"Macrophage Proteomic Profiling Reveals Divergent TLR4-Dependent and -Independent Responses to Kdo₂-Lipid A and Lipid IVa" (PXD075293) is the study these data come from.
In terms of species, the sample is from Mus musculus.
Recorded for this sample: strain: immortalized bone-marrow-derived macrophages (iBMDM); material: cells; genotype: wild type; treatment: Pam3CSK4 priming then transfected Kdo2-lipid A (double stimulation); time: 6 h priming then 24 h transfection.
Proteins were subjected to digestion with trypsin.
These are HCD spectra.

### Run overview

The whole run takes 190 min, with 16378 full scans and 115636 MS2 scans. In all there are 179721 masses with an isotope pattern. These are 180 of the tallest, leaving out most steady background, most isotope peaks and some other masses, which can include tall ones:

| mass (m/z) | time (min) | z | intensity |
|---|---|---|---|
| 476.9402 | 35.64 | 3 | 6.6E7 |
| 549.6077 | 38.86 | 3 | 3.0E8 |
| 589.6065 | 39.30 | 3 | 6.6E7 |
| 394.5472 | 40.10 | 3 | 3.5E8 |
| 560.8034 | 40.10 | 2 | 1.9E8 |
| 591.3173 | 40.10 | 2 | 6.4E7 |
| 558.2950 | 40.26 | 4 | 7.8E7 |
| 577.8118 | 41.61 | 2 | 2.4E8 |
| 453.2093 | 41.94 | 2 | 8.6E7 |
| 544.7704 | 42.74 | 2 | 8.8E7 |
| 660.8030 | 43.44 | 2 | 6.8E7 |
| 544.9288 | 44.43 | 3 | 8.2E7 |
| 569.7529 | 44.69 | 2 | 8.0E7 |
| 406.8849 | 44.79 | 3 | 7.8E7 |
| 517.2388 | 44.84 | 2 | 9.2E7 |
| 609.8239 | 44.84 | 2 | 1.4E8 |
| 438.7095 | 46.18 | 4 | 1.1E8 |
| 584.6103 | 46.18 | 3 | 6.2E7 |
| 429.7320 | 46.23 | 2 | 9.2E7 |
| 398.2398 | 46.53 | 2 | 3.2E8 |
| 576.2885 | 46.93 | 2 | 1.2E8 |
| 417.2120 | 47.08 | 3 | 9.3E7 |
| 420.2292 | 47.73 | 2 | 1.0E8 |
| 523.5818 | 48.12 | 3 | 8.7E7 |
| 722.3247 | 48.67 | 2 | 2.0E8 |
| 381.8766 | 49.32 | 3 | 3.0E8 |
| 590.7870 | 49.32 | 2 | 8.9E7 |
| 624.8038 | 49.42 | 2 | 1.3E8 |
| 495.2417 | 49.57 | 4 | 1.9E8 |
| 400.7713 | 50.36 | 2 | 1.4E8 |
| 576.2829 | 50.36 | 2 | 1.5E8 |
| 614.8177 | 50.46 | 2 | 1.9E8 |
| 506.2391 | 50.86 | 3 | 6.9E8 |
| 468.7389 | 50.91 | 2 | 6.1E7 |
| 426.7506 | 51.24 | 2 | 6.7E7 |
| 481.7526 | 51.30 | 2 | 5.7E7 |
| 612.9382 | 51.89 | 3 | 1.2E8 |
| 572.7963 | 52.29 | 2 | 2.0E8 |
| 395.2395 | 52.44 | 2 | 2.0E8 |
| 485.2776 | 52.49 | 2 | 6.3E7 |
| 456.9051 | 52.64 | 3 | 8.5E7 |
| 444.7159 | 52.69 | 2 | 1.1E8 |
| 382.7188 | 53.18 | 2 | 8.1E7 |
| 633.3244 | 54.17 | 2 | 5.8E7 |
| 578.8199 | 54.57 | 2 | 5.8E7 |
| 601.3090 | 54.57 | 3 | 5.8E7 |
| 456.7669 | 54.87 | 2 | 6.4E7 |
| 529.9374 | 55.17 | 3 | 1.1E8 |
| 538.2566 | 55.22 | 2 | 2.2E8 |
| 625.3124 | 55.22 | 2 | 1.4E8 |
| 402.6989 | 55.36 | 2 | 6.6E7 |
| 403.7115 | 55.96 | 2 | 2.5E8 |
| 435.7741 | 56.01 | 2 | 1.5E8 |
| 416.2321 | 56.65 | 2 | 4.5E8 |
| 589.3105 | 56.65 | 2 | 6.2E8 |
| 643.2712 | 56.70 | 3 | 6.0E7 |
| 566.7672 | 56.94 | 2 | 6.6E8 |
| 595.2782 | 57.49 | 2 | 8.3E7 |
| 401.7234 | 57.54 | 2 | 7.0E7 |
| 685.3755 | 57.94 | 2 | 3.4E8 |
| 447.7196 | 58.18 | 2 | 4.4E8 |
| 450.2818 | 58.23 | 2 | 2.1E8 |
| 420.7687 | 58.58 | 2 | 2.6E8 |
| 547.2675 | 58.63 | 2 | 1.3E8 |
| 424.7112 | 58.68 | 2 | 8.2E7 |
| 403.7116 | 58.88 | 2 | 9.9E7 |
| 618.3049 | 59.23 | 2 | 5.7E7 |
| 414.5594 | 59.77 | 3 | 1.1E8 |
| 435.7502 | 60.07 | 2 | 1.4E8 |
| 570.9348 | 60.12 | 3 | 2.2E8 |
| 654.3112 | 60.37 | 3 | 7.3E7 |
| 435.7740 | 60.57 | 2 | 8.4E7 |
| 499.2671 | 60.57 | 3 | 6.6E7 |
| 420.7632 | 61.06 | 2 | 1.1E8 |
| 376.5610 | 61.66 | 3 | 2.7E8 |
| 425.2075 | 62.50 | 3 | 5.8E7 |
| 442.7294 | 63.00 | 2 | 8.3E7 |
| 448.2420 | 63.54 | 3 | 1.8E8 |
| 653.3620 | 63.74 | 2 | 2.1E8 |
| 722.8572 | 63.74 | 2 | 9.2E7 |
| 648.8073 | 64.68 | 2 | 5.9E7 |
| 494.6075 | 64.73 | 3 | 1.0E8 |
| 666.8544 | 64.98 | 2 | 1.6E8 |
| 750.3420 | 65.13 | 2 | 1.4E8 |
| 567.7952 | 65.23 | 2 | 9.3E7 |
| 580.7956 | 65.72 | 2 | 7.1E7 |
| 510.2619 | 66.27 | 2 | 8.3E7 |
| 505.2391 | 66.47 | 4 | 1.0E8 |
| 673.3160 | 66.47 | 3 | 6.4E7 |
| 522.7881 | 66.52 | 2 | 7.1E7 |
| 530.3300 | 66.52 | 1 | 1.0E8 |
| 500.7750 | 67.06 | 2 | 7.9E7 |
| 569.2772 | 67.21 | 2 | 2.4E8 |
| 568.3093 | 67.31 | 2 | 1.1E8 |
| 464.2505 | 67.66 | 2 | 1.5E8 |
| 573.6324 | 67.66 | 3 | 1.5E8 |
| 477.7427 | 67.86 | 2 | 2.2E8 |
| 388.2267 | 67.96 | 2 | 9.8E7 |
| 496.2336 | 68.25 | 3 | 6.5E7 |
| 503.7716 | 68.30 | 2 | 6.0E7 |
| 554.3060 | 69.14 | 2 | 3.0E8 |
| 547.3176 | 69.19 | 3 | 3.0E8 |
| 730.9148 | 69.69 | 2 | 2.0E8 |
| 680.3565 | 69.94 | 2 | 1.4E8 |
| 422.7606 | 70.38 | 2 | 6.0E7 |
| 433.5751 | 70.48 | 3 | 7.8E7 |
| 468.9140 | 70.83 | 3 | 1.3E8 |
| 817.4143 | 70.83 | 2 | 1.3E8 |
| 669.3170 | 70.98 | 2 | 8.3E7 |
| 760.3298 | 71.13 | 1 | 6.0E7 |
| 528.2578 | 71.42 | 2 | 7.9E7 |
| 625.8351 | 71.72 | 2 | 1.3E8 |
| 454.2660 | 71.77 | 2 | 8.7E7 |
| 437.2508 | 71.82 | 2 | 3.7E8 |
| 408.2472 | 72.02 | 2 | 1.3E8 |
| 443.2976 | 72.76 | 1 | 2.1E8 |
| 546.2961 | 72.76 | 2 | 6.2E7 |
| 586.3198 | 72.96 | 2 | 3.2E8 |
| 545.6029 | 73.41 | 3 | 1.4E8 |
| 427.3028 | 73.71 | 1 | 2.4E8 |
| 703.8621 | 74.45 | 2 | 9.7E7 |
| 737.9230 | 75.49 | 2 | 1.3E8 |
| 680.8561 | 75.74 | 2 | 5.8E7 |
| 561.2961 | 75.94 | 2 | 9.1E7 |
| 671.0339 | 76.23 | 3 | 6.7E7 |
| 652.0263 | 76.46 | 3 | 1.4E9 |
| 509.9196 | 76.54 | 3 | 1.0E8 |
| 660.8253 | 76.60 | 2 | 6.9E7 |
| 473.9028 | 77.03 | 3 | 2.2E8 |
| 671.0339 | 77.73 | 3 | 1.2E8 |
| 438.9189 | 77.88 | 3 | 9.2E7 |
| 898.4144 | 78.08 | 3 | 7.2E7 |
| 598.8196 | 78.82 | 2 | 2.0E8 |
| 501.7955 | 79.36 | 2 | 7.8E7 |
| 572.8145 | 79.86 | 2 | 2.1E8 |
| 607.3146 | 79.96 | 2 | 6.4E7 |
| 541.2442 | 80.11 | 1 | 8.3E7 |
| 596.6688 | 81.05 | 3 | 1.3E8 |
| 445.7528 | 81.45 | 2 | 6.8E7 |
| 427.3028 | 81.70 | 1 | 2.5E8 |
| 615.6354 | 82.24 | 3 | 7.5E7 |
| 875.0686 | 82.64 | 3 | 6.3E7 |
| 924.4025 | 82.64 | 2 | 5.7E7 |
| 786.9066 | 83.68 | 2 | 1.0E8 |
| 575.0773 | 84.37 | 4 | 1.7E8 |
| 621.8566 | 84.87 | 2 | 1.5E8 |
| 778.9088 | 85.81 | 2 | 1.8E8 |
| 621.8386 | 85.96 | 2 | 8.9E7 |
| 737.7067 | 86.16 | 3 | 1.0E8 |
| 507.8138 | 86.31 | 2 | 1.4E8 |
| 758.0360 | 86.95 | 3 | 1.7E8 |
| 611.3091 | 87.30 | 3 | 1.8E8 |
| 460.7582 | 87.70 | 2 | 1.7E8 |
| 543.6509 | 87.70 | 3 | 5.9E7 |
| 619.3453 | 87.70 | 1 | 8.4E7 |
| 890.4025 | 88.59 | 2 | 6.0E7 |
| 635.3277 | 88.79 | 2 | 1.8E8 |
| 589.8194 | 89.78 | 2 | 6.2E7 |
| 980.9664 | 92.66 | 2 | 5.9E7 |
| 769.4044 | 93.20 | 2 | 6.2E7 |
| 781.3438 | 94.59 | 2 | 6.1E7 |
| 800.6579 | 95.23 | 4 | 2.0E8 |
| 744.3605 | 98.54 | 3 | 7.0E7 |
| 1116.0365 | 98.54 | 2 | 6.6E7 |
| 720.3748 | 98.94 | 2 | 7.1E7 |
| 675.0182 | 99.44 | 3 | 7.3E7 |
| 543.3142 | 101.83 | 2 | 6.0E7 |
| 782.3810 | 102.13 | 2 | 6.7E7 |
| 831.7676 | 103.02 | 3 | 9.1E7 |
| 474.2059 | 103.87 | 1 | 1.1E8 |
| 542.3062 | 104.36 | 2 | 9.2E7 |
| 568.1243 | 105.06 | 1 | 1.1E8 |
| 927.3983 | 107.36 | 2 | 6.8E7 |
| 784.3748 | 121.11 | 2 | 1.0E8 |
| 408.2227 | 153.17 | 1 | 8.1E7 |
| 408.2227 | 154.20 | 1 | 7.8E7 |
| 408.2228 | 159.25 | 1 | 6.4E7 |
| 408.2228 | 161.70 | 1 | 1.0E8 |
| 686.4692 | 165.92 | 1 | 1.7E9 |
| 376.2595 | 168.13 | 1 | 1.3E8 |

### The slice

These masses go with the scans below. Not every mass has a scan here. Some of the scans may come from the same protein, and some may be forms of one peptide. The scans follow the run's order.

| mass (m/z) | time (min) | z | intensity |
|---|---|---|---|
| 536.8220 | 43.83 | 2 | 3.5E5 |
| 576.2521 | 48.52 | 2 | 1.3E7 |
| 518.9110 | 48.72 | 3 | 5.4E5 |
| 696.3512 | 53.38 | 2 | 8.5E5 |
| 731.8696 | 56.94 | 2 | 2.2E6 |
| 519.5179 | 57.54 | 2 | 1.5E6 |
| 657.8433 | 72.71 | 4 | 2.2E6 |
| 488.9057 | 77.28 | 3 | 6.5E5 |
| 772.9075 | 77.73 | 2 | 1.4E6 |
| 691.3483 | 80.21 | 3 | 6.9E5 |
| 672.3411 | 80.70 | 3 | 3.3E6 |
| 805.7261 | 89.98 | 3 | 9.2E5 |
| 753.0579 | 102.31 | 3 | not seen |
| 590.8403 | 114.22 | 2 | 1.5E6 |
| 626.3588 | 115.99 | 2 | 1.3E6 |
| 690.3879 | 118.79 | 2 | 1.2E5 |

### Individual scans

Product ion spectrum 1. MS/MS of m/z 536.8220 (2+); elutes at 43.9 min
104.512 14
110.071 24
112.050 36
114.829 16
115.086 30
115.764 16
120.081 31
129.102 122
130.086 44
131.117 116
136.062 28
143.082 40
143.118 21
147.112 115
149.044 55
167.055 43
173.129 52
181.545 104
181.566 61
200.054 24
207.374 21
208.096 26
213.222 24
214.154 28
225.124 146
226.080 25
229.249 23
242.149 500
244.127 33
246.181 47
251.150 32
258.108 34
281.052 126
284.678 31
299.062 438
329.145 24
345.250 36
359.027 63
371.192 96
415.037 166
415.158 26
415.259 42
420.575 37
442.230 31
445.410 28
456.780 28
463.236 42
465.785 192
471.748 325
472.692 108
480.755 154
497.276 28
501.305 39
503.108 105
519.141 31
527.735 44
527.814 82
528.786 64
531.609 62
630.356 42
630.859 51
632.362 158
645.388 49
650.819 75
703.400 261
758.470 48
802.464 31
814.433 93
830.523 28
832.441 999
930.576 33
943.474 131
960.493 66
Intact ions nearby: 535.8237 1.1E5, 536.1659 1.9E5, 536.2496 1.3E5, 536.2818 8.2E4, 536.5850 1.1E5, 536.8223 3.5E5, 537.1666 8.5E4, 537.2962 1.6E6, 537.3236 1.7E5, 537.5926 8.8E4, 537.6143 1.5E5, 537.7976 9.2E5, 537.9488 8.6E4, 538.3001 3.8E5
Assigned peaks: 147.112: y1, 246.181: y2, 345.250: y3, 645.388: y5, 758.470: y6, 415.259: y7²⁺, 930.576: y8, 465.785: y8²⁺, 501.305: y9²⁺, 143.082: b2, 244.127: b3, 129.102: y1-H2O, 130.086: y1-NH3, 456.780: y8-H2O²⁺, 115.086: a2, 527.814: parent-H2O²⁺
Candidate: AATALK[Carbamidomethyl]DVVK, probability 30% or AATALKD[Carbamidomethyl]VVK, probability 10% or another sequence or form, probability 60%
Source protein: Protein disulfide-isomerase A6 (Pdia6, Q922R8), if the peptide is right

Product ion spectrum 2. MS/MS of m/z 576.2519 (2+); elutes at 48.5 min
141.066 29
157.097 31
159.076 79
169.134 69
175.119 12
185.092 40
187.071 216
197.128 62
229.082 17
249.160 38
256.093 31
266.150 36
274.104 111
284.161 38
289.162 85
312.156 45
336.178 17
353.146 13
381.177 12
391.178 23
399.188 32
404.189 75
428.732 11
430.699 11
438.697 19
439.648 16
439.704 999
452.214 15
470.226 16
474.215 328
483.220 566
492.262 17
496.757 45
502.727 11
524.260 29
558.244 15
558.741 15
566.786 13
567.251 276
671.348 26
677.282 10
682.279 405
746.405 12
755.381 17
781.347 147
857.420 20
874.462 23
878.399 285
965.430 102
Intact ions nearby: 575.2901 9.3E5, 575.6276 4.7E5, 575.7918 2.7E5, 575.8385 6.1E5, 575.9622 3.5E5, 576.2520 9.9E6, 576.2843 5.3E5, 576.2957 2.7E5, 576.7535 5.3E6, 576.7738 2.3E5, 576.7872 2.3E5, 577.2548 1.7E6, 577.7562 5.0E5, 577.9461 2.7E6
Assigned peaks: 175.119: y1, 289.162: y3, 404.189: y4, 567.251: y5, 682.279: y6, 781.347: y7, 391.178: y7²⁺, 878.399: y8, 439.704: y8²⁺, 965.430: y9, 483.220: y9²⁺, 187.071: b2, 274.104: b3, 470.226: b5, 430.699: y8-H2O²⁺, 474.215: y9-H2O²⁺, 256.093: b3-H2O, 353.146: b4-H2O, 452.214: b5-H2O, 159.076: a2, 157.097: internal SP-CO, 169.134: internal PV-CO, 185.092: internal SP, 197.128: internal PV, 266.150: internal SPV-H2O, 284.161: internal SPV, 312.156: internal PVD, 399.188: internal SPVD
Candidate: GESPVDYDGGR, probability 99%
Source protein: Protein disulfide-isomerase A6 (Pdia6, Q922R8)

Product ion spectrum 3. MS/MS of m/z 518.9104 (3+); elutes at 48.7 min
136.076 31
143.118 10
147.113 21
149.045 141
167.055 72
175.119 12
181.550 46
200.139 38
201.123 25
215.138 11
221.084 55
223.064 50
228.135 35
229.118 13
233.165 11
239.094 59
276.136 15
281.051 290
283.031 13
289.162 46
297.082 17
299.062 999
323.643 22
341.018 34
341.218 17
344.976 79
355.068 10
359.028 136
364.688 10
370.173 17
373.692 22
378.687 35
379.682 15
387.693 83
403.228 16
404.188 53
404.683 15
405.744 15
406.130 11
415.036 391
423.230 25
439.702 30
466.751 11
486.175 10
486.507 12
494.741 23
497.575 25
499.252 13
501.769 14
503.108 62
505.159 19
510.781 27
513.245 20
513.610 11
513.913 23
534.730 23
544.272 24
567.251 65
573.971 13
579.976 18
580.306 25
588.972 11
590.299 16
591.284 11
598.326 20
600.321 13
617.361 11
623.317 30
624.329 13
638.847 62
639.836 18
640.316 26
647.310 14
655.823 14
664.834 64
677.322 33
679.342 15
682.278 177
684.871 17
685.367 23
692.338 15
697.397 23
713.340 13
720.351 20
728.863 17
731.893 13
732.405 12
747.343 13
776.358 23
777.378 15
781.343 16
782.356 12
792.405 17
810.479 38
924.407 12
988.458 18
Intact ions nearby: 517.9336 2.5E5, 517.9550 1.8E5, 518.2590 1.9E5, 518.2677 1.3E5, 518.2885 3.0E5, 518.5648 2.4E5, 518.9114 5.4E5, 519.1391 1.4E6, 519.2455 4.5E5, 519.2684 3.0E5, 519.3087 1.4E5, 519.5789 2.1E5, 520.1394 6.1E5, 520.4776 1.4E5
Compared with scan 2, the neutral mass is about 403.22 Da heavier. Shared peaks include that scan's y1, y3, y4, y5, y6, y7 and y8²⁺. Shifted by that mass: that scan's b2 to 590.299 (b5 here), b3 to 677.322 (b6 here).
Assigned peaks: 175.119: y1, 289.162: y3, 404.188: y4, 567.251: y5, 682.278: y6, 781.343: y7, 439.702: y8²⁺, 276.136: b2, 590.299: b5, 677.322: b6, 387.693: b7²⁺, 988.458: b9, 494.741: b9²⁺, 378.687: b7-H2O²⁺, 513.245: parent-NH3³⁺, 136.076: immonium Y
Candidate: FQKGESPVDYDGGR, probability 99%
Source protein: Protein disulfide-isomerase A6 (Pdia6, Q922R8)

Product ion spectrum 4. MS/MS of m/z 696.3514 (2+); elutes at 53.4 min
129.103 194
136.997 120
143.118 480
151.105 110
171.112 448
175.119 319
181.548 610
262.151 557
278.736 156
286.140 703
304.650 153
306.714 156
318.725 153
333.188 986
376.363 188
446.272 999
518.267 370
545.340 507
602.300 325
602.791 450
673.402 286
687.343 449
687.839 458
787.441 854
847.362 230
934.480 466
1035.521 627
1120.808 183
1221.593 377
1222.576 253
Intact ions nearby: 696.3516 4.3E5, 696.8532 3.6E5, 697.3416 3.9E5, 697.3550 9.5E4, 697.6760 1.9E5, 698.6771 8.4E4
Assigned peaks: 175.119: y1, 262.151: y2, 333.188: y3, 446.272: y4, 545.340: y5, 673.402: y6, 787.441: y7, 934.480: y8, 1035.521: y9, 518.267: y9²⁺, 1221.593: y11, 171.112: b2, 286.140: b3, 847.362: b8, 602.791: y11-NH3²⁺, 143.118: a2, 687.343: parent-H2O²⁺, 687.839: parent-NH3²⁺
Candidate: AVDATM[Oxidation]NQVLASR, probability 99%
Source protein: a variant or close relative of Protein disulfide-isomerase A6 (Pdia6, Q922R8)

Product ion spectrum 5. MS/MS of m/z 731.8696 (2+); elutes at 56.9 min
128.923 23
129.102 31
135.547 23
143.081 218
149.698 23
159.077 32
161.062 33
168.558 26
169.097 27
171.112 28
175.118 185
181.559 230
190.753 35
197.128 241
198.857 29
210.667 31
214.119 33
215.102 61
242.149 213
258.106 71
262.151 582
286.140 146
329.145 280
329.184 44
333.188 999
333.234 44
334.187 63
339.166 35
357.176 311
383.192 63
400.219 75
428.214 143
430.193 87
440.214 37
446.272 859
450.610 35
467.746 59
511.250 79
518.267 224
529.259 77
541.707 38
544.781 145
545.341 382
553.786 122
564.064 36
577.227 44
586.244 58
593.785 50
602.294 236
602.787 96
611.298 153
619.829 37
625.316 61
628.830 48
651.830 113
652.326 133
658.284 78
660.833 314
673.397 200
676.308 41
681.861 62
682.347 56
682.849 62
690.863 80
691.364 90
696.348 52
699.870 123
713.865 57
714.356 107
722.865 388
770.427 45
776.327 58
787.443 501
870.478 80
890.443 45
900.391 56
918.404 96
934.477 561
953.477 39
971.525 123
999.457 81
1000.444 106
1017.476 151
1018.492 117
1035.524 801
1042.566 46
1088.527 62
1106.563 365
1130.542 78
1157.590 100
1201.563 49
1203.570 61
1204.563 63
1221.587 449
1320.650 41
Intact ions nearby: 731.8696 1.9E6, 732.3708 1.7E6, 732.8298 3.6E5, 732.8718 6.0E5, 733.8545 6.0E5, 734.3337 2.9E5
Against scan 4, the neutral mass is about 71.04 Da heavier. The peaks in common include scan 4's y4, y5, y6, y7, y8, y9, y9²⁺ and y11. Moved by the same mass: scan 4's b2 to 242.149 (b3 here), b3 to 357.176 (b4 here), b8 to 918.404 (b9 here).
Assigned peaks: 175.118: y1, 262.151: y2, 333.188: y3, 446.272: y4, 545.341: y5, 673.397: y6, 787.443: y7, 934.477: y8, 467.746: y8²⁺, 1035.524: y9, 518.267: y9²⁺, 1106.563: y10, 553.786: y10²⁺, 1221.587: y11, 611.298: y11²⁺, 1320.650: y12, 660.833: y12²⁺, 696.348: y13²⁺, 143.081: b2, 242.149: b3, 357.176: b4, 428.214: b5, 529.259: b6, 918.404: b9, 1017.476: b10, 1130.542: b11, 870.478: y8-CH4SO, 971.525: y9-CH4SO, 1018.492: y9-NH3, 1042.566: y10-CH4SO, 544.781: y10-H2O²⁺, 1157.590: y11-CH4SO, 1203.570: y11-H2O, 1204.563: y11-NH3, 602.294: y11-H2O²⁺, 602.787: y11-NH3²⁺, 628.830: y12-CH4SO²⁺, 651.830: y12-H2O²⁺, 652.326: y12-NH3²⁺, 339.166: b4-H2O, 511.250: b6-H2O, 658.284: b7-H2O, 900.391: b9-H2O, 999.457: b10-H2O, 1000.444: b10-NH3, 329.184: a4, 400.219: a5, 699.870: parent-CH4SO²⁺, 722.865: parent-H2O²⁺, 159.077: internal AS, 171.112: internal AV, 215.102: internal VD, 286.140: internal AVD
Candidate: AAVDATM[Oxidation]NQVLASR, probability 99%
Source protein: a variant or close relative of Protein disulfide-isomerase A6 (Pdia6, Q922R8)

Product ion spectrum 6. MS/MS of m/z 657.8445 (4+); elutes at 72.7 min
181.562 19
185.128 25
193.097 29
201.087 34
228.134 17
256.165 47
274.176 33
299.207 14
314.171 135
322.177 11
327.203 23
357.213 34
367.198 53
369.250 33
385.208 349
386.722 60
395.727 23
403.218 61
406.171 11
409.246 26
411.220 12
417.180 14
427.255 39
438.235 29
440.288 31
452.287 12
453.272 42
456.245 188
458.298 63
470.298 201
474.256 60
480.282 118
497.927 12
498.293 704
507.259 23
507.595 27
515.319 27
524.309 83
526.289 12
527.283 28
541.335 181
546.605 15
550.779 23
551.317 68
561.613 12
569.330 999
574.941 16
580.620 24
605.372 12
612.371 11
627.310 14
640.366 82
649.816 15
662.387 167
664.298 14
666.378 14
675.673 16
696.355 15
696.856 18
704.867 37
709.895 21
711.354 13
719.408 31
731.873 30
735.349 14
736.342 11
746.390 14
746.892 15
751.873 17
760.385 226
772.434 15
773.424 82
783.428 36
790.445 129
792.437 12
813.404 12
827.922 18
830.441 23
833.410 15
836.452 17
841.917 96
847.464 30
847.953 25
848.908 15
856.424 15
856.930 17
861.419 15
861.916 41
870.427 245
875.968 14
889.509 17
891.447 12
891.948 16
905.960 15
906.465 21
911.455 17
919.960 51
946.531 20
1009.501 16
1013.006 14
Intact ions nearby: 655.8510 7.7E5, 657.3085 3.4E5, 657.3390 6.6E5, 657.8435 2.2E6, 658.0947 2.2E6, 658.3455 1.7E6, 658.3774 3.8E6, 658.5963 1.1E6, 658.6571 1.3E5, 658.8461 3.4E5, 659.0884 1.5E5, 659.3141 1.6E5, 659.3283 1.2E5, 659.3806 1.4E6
Assigned peaks: 458.298: y4, 605.372: y5, 662.387: y6, 790.445: y7, 395.727: y7²⁺, 889.509: y8, 946.531: y9, 228.134: b3, 327.203: b4, 627.310: b7, 696.355: b14²⁺, 760.385: b15²⁺, 507.259: b15³⁺, 841.917: b16²⁺, 561.613: b16³⁺, 870.427: b17²⁺, 580.620: b17³⁺, 919.960: b18²⁺, 440.288: y4-H2O, 772.434: y7-H2O, 773.424: y7-NH3, 386.722: y7-H2O²⁺, 751.873: b15-NH3²⁺, 833.410: b16-NH3²⁺, 861.419: b17-H2O²⁺, 861.916: b17-NH3²⁺, 911.455: b18-NH3²⁺, 299.207: a4, 406.171: internal GGQY, 507.595: b15³⁺ M+1, 696.856: b14²⁺ M+1
Candidate: VGAVNADK[Carbamidomethyl]HQSLGGQYGVQGFPTIK, probability 15% or VGAVNADKH[Carbamidomethyl]QSLGGQYGVQGFPTIK, probability 15% or another sequence or form, probability 70%
Source protein: Protein disulfide-isomerase A6 (Pdia6, Q922R8), if the peptide is right

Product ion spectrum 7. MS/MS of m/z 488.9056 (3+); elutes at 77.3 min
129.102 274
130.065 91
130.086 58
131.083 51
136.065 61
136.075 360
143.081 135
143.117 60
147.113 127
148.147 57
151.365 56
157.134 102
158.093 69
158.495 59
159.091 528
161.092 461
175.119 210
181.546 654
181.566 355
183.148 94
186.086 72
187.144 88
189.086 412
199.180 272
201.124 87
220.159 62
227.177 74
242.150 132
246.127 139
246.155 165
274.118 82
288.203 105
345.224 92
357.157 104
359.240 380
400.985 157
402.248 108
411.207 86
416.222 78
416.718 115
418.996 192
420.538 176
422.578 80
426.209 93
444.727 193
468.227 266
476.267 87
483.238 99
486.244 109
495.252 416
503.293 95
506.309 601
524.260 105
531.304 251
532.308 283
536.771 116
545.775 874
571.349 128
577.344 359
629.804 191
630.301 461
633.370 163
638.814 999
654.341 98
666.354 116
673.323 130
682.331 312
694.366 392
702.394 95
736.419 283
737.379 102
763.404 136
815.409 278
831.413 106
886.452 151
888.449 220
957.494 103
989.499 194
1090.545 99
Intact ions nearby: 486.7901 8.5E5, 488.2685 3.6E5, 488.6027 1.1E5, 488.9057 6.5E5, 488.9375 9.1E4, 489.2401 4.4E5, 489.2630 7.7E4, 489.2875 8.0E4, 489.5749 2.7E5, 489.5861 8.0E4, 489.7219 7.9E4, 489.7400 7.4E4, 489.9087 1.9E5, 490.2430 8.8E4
Assigned peaks: 175.119: y1, 288.203: y2, 345.224: y3, 531.304: y4, 694.366: y5, 416.222: y6²⁺, 888.449: y7, 444.727: y7²⁺, 989.499: y8, 495.252: y8²⁺, 1090.545: y9, 545.775: y9²⁺, 638.814: y10²⁺, 426.209: y10³⁺, 682.331: y11²⁺, 189.086: b2, 158.093: y1-NH3, 486.244: y8-H2O²⁺, 536.771: y9-H2O²⁺, 629.804: y10-H2O²⁺, 630.301: y10-NH3²⁺, 673.323: y11-H2O²⁺, 357.157: b3-H2O, 161.092: a2, 274.118: internal SW, 136.075: immonium Y, 159.091: immonium W
Candidate: TSWTTGHYWGLR, probability 99%
Source protein: Env polypeptide (Q61975)

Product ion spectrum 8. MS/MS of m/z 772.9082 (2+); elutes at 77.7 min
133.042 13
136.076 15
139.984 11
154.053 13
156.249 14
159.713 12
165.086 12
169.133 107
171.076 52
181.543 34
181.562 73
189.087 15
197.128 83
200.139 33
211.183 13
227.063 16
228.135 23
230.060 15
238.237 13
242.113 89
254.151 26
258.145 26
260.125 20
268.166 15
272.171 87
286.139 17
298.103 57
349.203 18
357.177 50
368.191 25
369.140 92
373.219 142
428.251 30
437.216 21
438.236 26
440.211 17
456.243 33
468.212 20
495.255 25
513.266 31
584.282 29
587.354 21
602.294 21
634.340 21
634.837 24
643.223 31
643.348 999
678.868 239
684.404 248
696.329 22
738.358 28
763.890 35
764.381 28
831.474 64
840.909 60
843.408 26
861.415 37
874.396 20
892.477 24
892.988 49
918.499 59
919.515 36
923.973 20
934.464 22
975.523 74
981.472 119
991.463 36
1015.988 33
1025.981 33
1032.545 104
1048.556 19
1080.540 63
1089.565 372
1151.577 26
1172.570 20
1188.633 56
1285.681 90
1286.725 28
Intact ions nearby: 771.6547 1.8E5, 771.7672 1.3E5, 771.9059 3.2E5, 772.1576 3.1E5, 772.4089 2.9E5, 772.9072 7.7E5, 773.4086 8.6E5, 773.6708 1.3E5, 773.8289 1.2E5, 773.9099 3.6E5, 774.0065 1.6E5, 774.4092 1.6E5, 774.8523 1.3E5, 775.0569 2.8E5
Assigned peaks: 272.171: y2, 373.219: y3, 587.354: y5, 684.404: y6, 831.474: y7, 918.499: y8, 975.523: y9, 1032.545: y10, 1089.565: y11, 1188.633: y12, 1285.681: y13, 643.348: y13²⁺, 678.868: y14²⁺, 189.087: b2, 260.125: b3, 357.177: b4, 456.243: b5, 513.266: b6, 861.415: b10, 634.340: y13-H2O²⁺, 634.837: y13-NH3²⁺, 171.076: b2-H2O, 242.113: b3-H2O, 438.236: b5-H2O, 495.255: b6-H2O, 696.329: b9-H2O, 843.408: b10-H2O, 428.251: a5, 169.133: internal PV-CO, 197.128: internal PV, 254.151: internal PVG, 268.166: internal APV, 368.191: internal PVGGG
Candidate: STAPVGGGSFPTITPR, probability 99%
Source protein: Protein disulfide-isomerase A6 (Pdia6, Q922R8)

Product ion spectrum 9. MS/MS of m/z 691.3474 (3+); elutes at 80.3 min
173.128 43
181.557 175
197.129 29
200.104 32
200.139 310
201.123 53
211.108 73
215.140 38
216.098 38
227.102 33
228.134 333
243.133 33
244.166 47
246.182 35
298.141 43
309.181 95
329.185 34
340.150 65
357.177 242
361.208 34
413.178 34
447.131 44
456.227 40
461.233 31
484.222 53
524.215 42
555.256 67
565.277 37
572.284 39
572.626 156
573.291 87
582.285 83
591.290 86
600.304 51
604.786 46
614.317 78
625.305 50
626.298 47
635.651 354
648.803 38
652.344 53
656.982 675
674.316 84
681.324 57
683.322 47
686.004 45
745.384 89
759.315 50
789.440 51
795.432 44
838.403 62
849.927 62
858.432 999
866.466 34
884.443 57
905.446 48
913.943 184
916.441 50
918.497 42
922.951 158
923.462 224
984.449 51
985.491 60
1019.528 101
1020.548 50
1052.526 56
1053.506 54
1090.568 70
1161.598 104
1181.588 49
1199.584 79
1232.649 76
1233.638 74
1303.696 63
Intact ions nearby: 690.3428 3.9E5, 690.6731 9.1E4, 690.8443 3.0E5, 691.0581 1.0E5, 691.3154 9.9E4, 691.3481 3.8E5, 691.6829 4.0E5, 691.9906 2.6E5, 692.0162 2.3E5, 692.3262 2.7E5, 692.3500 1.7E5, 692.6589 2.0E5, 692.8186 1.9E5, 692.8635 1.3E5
Assigned peaks: 789.440: y6, 918.497: y7, 1019.528: y8, 1090.568: y9, 1161.598: y10, 1232.649: y11, 1303.696: y12, 652.344: y12²⁺, 745.384: y13²⁺, 858.432: y15²⁺, 572.626: y15³⁺, 922.951: y16²⁺, 228.134: b2, 357.177: b3, 1053.506: b10, 849.927: y15-NH3²⁺, 913.943: y16-H2O²⁺, 211.108: b2-NH3, 340.150: b3-NH3, 200.139: a2, 329.185: a3, 215.140: internal LE-CO, 227.102: internal EP, 243.133: internal LE, 413.178: internal PEW, 555.256: internal PEWAA
Candidate: NLEPEWAAAATEVK[Carbamidomethyl]EQTK, probability 45% or NLEPEWAAAATEVKE[Carbamidomethyl]QTK, probability 20% or another sequence or form, probability 35%
Source protein: Protein disulfide-isomerase A6 (Pdia6, Q922R8), if the peptide is right

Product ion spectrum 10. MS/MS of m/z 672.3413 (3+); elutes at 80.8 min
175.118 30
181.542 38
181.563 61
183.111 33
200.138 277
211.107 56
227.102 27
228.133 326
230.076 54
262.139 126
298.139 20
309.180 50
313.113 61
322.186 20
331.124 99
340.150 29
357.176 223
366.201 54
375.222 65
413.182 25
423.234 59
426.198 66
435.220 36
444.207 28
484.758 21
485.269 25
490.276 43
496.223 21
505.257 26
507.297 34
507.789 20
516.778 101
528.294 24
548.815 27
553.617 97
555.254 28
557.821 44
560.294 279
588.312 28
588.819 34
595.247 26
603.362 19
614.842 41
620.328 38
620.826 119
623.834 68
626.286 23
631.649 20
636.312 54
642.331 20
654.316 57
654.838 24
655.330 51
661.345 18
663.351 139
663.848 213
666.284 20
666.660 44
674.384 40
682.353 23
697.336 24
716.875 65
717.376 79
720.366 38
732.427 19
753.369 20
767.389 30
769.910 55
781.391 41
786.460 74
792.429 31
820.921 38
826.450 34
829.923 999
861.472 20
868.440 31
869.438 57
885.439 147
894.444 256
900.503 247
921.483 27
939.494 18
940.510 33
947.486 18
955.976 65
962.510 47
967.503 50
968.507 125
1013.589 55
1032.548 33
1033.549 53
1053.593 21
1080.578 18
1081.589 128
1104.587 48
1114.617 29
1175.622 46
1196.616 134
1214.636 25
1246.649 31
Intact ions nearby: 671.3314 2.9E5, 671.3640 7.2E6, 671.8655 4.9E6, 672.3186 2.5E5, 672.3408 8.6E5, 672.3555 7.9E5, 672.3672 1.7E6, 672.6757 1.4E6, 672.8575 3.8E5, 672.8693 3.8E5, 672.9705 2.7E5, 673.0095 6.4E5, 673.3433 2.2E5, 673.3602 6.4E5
Assigned peaks: 505.257: y4, 732.427: y6, 861.472: y7, 962.510: y8, 1033.549: y9, 1104.587: y10, 1175.622: y11, 588.312: y11²⁺, 1246.649: y12, 623.834: y12²⁺, 716.875: y13²⁺, 781.391: y14²⁺, 829.923: y15²⁺, 553.617: y15³⁺, 894.444: y16²⁺, 228.133: b2, 357.176: b3, 820.921: y15-H2O²⁺, 885.439: y16-H2O²⁺, 211.107: b2-NH3, 340.150: b3-NH3, 200.138: a2, 666.660: parent-NH3³⁺, 227.102: internal EP, 413.182: internal PEW, 485.269: internal VKEQ, 555.254: internal PEWAA, 588.819: y11²⁺ M+1, 717.376: y13²⁺ M+1
Candidate: NLEPEWAAAATEVKEQTK, probability 99%
Source protein: Protein disulfide-isomerase A6 (Pdia6, Q922R8)
Likely co-fragmented peptide: DNTINLIHTFR, 2+, precursor 672.36. Ions: 175.118: y1, 230.076: b2, 322.186: y2, 331.124: b3, 423.234: y3, 444.207: b4, 560.294: y4, 786.460: y6, 900.503: y7, 1013.589: y8

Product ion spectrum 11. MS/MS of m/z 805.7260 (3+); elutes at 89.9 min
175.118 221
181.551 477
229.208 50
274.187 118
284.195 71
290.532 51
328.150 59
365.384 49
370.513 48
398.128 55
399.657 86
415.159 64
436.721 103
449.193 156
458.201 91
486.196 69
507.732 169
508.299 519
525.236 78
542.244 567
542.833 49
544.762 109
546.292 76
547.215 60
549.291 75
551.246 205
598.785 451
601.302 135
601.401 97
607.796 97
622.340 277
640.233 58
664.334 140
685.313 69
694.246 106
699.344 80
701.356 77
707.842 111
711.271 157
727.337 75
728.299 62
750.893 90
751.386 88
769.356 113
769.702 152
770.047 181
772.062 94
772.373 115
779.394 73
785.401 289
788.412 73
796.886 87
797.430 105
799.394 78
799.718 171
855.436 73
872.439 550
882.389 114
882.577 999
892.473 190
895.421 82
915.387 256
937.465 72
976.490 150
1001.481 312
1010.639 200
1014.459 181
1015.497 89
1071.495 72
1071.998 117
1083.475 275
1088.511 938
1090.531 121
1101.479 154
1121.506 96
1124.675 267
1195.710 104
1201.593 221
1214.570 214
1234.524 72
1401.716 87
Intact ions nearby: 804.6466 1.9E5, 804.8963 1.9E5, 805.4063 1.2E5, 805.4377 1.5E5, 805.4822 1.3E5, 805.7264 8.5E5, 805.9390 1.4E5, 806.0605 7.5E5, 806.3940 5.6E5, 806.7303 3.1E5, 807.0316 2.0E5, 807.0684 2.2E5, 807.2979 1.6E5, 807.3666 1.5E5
Assigned peaks: 175.118: y1, 274.187: y2, 508.299: y4, 622.340: y5, 785.401: y6, 872.439: y7, 436.721: y7²⁺, 1001.481: y8, 1088.511: y9, 544.762: y9²⁺, 1201.593: y10, 601.302: y10²⁺, 1401.716: y12, 701.356: y12²⁺, 750.893: y13²⁺, 892.473: y16²⁺, 915.387: b8, 1014.459: b9, 1101.479: b10, 1214.570: b11, 1071.495: b19²⁺, 711.271: b6-H2O, 1083.475: b10-H2O, 799.718: parent-H2O³⁺, 1071.998: b19²⁺ M+1
Candidate: TP[Oxidation]EQC[Carbamidomethyl]PSVVSLLSESYNPHVR, probability 45% or TPEQC[Carbamidomethyl]P[Oxidation]SVVSLLSESYNPHVR, probability 15% or another sequence or form, probability 40%
Source protein: 26S proteasome non-ATPase regulatory subunit 1 (Psmd1, Q3TXS7), if the peptide is right

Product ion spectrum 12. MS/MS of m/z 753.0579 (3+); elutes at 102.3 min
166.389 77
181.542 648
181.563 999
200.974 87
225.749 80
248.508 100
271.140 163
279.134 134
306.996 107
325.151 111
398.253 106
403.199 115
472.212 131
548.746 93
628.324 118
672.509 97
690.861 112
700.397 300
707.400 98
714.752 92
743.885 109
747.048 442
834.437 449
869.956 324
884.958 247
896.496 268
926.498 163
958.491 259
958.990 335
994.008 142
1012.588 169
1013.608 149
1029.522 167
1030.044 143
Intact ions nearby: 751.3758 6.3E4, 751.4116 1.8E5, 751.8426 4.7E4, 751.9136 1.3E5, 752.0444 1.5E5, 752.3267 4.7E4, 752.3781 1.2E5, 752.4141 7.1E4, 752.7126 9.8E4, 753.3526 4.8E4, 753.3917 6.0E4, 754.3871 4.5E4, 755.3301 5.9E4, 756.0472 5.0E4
Assigned peaks: 690.861: y12²⁺, 834.437: y15²⁺, 884.958: y16²⁺, 958.491: y17²⁺, 994.008: y18²⁺, 1029.522: y19²⁺, 271.140: b3, 325.151: b4-NH3, 472.212: b5-NH3, 747.048: parent-H2O³⁺, 958.990: y17²⁺ M+1
Candidate: QAAAFTTSVQHVEAELSAQIR, probability 90%
Source protein: Mediator of RNA polymerase II transcription subunit 11 (Med11, Q9D8C6)

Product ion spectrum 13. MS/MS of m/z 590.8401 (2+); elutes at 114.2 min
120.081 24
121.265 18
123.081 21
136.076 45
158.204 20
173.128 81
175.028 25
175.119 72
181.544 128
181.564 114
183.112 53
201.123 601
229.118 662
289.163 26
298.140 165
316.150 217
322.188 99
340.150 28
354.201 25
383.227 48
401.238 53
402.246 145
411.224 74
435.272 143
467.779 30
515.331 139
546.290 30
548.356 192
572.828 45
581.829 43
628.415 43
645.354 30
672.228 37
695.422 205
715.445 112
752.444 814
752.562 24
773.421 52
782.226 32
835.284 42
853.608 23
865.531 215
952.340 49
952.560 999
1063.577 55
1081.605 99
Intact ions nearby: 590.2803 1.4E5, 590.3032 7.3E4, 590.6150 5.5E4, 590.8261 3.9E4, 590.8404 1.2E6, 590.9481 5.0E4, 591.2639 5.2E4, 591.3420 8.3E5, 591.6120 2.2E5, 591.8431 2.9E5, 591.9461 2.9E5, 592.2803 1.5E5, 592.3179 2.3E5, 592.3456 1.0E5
Assigned peaks: 175.119: y1, 322.188: y2, 435.272: y3, 548.356: y4, 695.422: y5, 752.444: y6, 865.531: y7, 952.560: y8, 1081.605: y9, 229.118: b2, 316.150: b3, 467.779: y8-H2O²⁺, 298.140: b3-H2O, 411.224: b4-H2O, 201.123: a2, 581.829: parent-H2O²⁺, 120.081: immonium F
Candidate: VESLGFILFR, probability 99%
Source protein: 26S proteasome non-ATPase regulatory subunit 1 (Psmd1, Q3TXS7)

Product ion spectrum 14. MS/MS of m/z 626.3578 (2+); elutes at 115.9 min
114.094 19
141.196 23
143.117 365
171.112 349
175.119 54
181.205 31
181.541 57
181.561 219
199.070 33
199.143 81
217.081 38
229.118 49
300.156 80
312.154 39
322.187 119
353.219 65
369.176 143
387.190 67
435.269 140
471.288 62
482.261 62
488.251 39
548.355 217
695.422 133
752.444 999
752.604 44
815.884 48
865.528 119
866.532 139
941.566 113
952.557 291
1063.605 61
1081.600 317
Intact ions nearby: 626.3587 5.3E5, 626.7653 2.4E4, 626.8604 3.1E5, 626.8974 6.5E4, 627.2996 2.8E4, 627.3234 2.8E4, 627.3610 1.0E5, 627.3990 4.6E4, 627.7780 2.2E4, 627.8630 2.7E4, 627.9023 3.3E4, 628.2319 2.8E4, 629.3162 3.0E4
Against scan 13, this peptide measures about 71.04 Da heavier. Recurring here: that scan's y2, y3, y4, y5, y6, y7, y8 and y9. Moved by the same mass: scan 13's b2 to 300.156 (b3 here), b3 to 387.190 (b4 here).
Assigned peaks: 175.119: y1, 322.187: y2, 435.269: y3, 548.355: y4, 695.422: y5, 752.444: y6, 865.528: y7, 952.557: y8, 1081.600: y9, 171.112: b2, 300.156: b3, 387.190: b4, 369.176: b4-H2O, 482.261: b5-H2O, 143.117: a2, 199.070: internal ES-H2O, 217.081: internal ES, 229.118: internal VE
Candidate: AVESLGFILFR, probability 99%
Source protein: 26S proteasome non-ATPase regulatory subunit 1 (Psmd1, Q3TXS7)

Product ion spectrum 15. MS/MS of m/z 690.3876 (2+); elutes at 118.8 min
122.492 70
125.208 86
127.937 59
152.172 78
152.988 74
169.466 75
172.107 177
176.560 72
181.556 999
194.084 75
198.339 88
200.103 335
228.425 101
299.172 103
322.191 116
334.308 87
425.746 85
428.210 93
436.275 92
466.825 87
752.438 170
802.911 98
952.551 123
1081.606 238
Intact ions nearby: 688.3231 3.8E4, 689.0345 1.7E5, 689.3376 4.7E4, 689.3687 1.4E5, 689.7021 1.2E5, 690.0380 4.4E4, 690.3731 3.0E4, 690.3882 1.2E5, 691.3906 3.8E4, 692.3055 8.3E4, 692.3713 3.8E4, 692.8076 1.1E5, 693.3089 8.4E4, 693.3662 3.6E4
Assigned peaks: 322.191: y2, 752.438: y6, 952.551: y8, 1081.606: y9, 200.103: b2, 299.172: b3, 428.210: b4, 172.107: a2
Candidate: [Carbamidomethyl]-AAVESLGFILFR, probability 40% or another sequence or form, probability 60%
Source protein: 26S proteasome non-ATPase regulatory subunit 1 (Psmd1, Q3TXS7), if the peptide is right

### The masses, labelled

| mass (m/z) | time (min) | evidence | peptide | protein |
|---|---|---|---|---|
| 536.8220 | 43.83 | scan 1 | AATALK[Carbamidomethyl]DVVK (only a guess) | Pdia6, if the peptide is right |
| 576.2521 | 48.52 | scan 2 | GESPVDYDGGR | Pdia6 |
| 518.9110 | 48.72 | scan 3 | FQKGESPVDYDGGR | Pdia6 |
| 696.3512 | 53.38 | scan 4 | AVDATM[Oxidation]NQVLASR | a variant or close relative of Pdia6 |
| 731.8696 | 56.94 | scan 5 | AAVDATM[Oxidation]NQVLASR | a variant or close relative of Pdia6 |
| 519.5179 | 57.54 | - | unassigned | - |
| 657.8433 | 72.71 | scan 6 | VGAVNADK[Carbamidomethyl]HQSLGGQYGVQGFPTIK (only a guess) | Pdia6, if the peptide is right |
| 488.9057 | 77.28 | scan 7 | TSWTTGHYWGLR | Env polypeptide (Q61975) |
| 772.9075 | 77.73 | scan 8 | STAPVGGGSFPTITPR | Pdia6 |
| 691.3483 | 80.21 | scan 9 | NLEPEWAAAATEVK[Carbamidomethyl]EQTK (only a guess) | Pdia6, if the peptide is right |
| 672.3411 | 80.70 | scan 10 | NLEPEWAAAATEVKEQTK | Pdia6 |
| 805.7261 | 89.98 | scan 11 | TP[Oxidation]EQC[Carbamidomethyl]PSVVSLLSESYNPHVR (only a guess) | Psmd1, if the peptide is right |
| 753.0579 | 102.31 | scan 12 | QAAAFTTSVQHVEAELSAQIR | Med11 |
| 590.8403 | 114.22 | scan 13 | VESLGFILFR | Psmd1 |
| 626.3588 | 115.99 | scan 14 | AVESLGFILFR | Psmd1 |
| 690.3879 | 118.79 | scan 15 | [Carbamidomethyl]-AAVESLGFILFR (only a guess) | Psmd1, if the peptide is right |

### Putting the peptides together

- Scans 2, 3, 4, 5, 8 and 10: 6 peptides of Protein disulfide-isomerase A6 (Pdia6, Q922R8) or of its close relatives. Scans 1, 6 and 9 may belong here too.
- Scans 13 and 14: 2 peptides of 26S proteasome non-ATPase regulatory subunit 1 (Psmd1, Q3TXS7). These scans cover residues 618-628 of its 953 residues. Scans 11 and 15 may belong here too.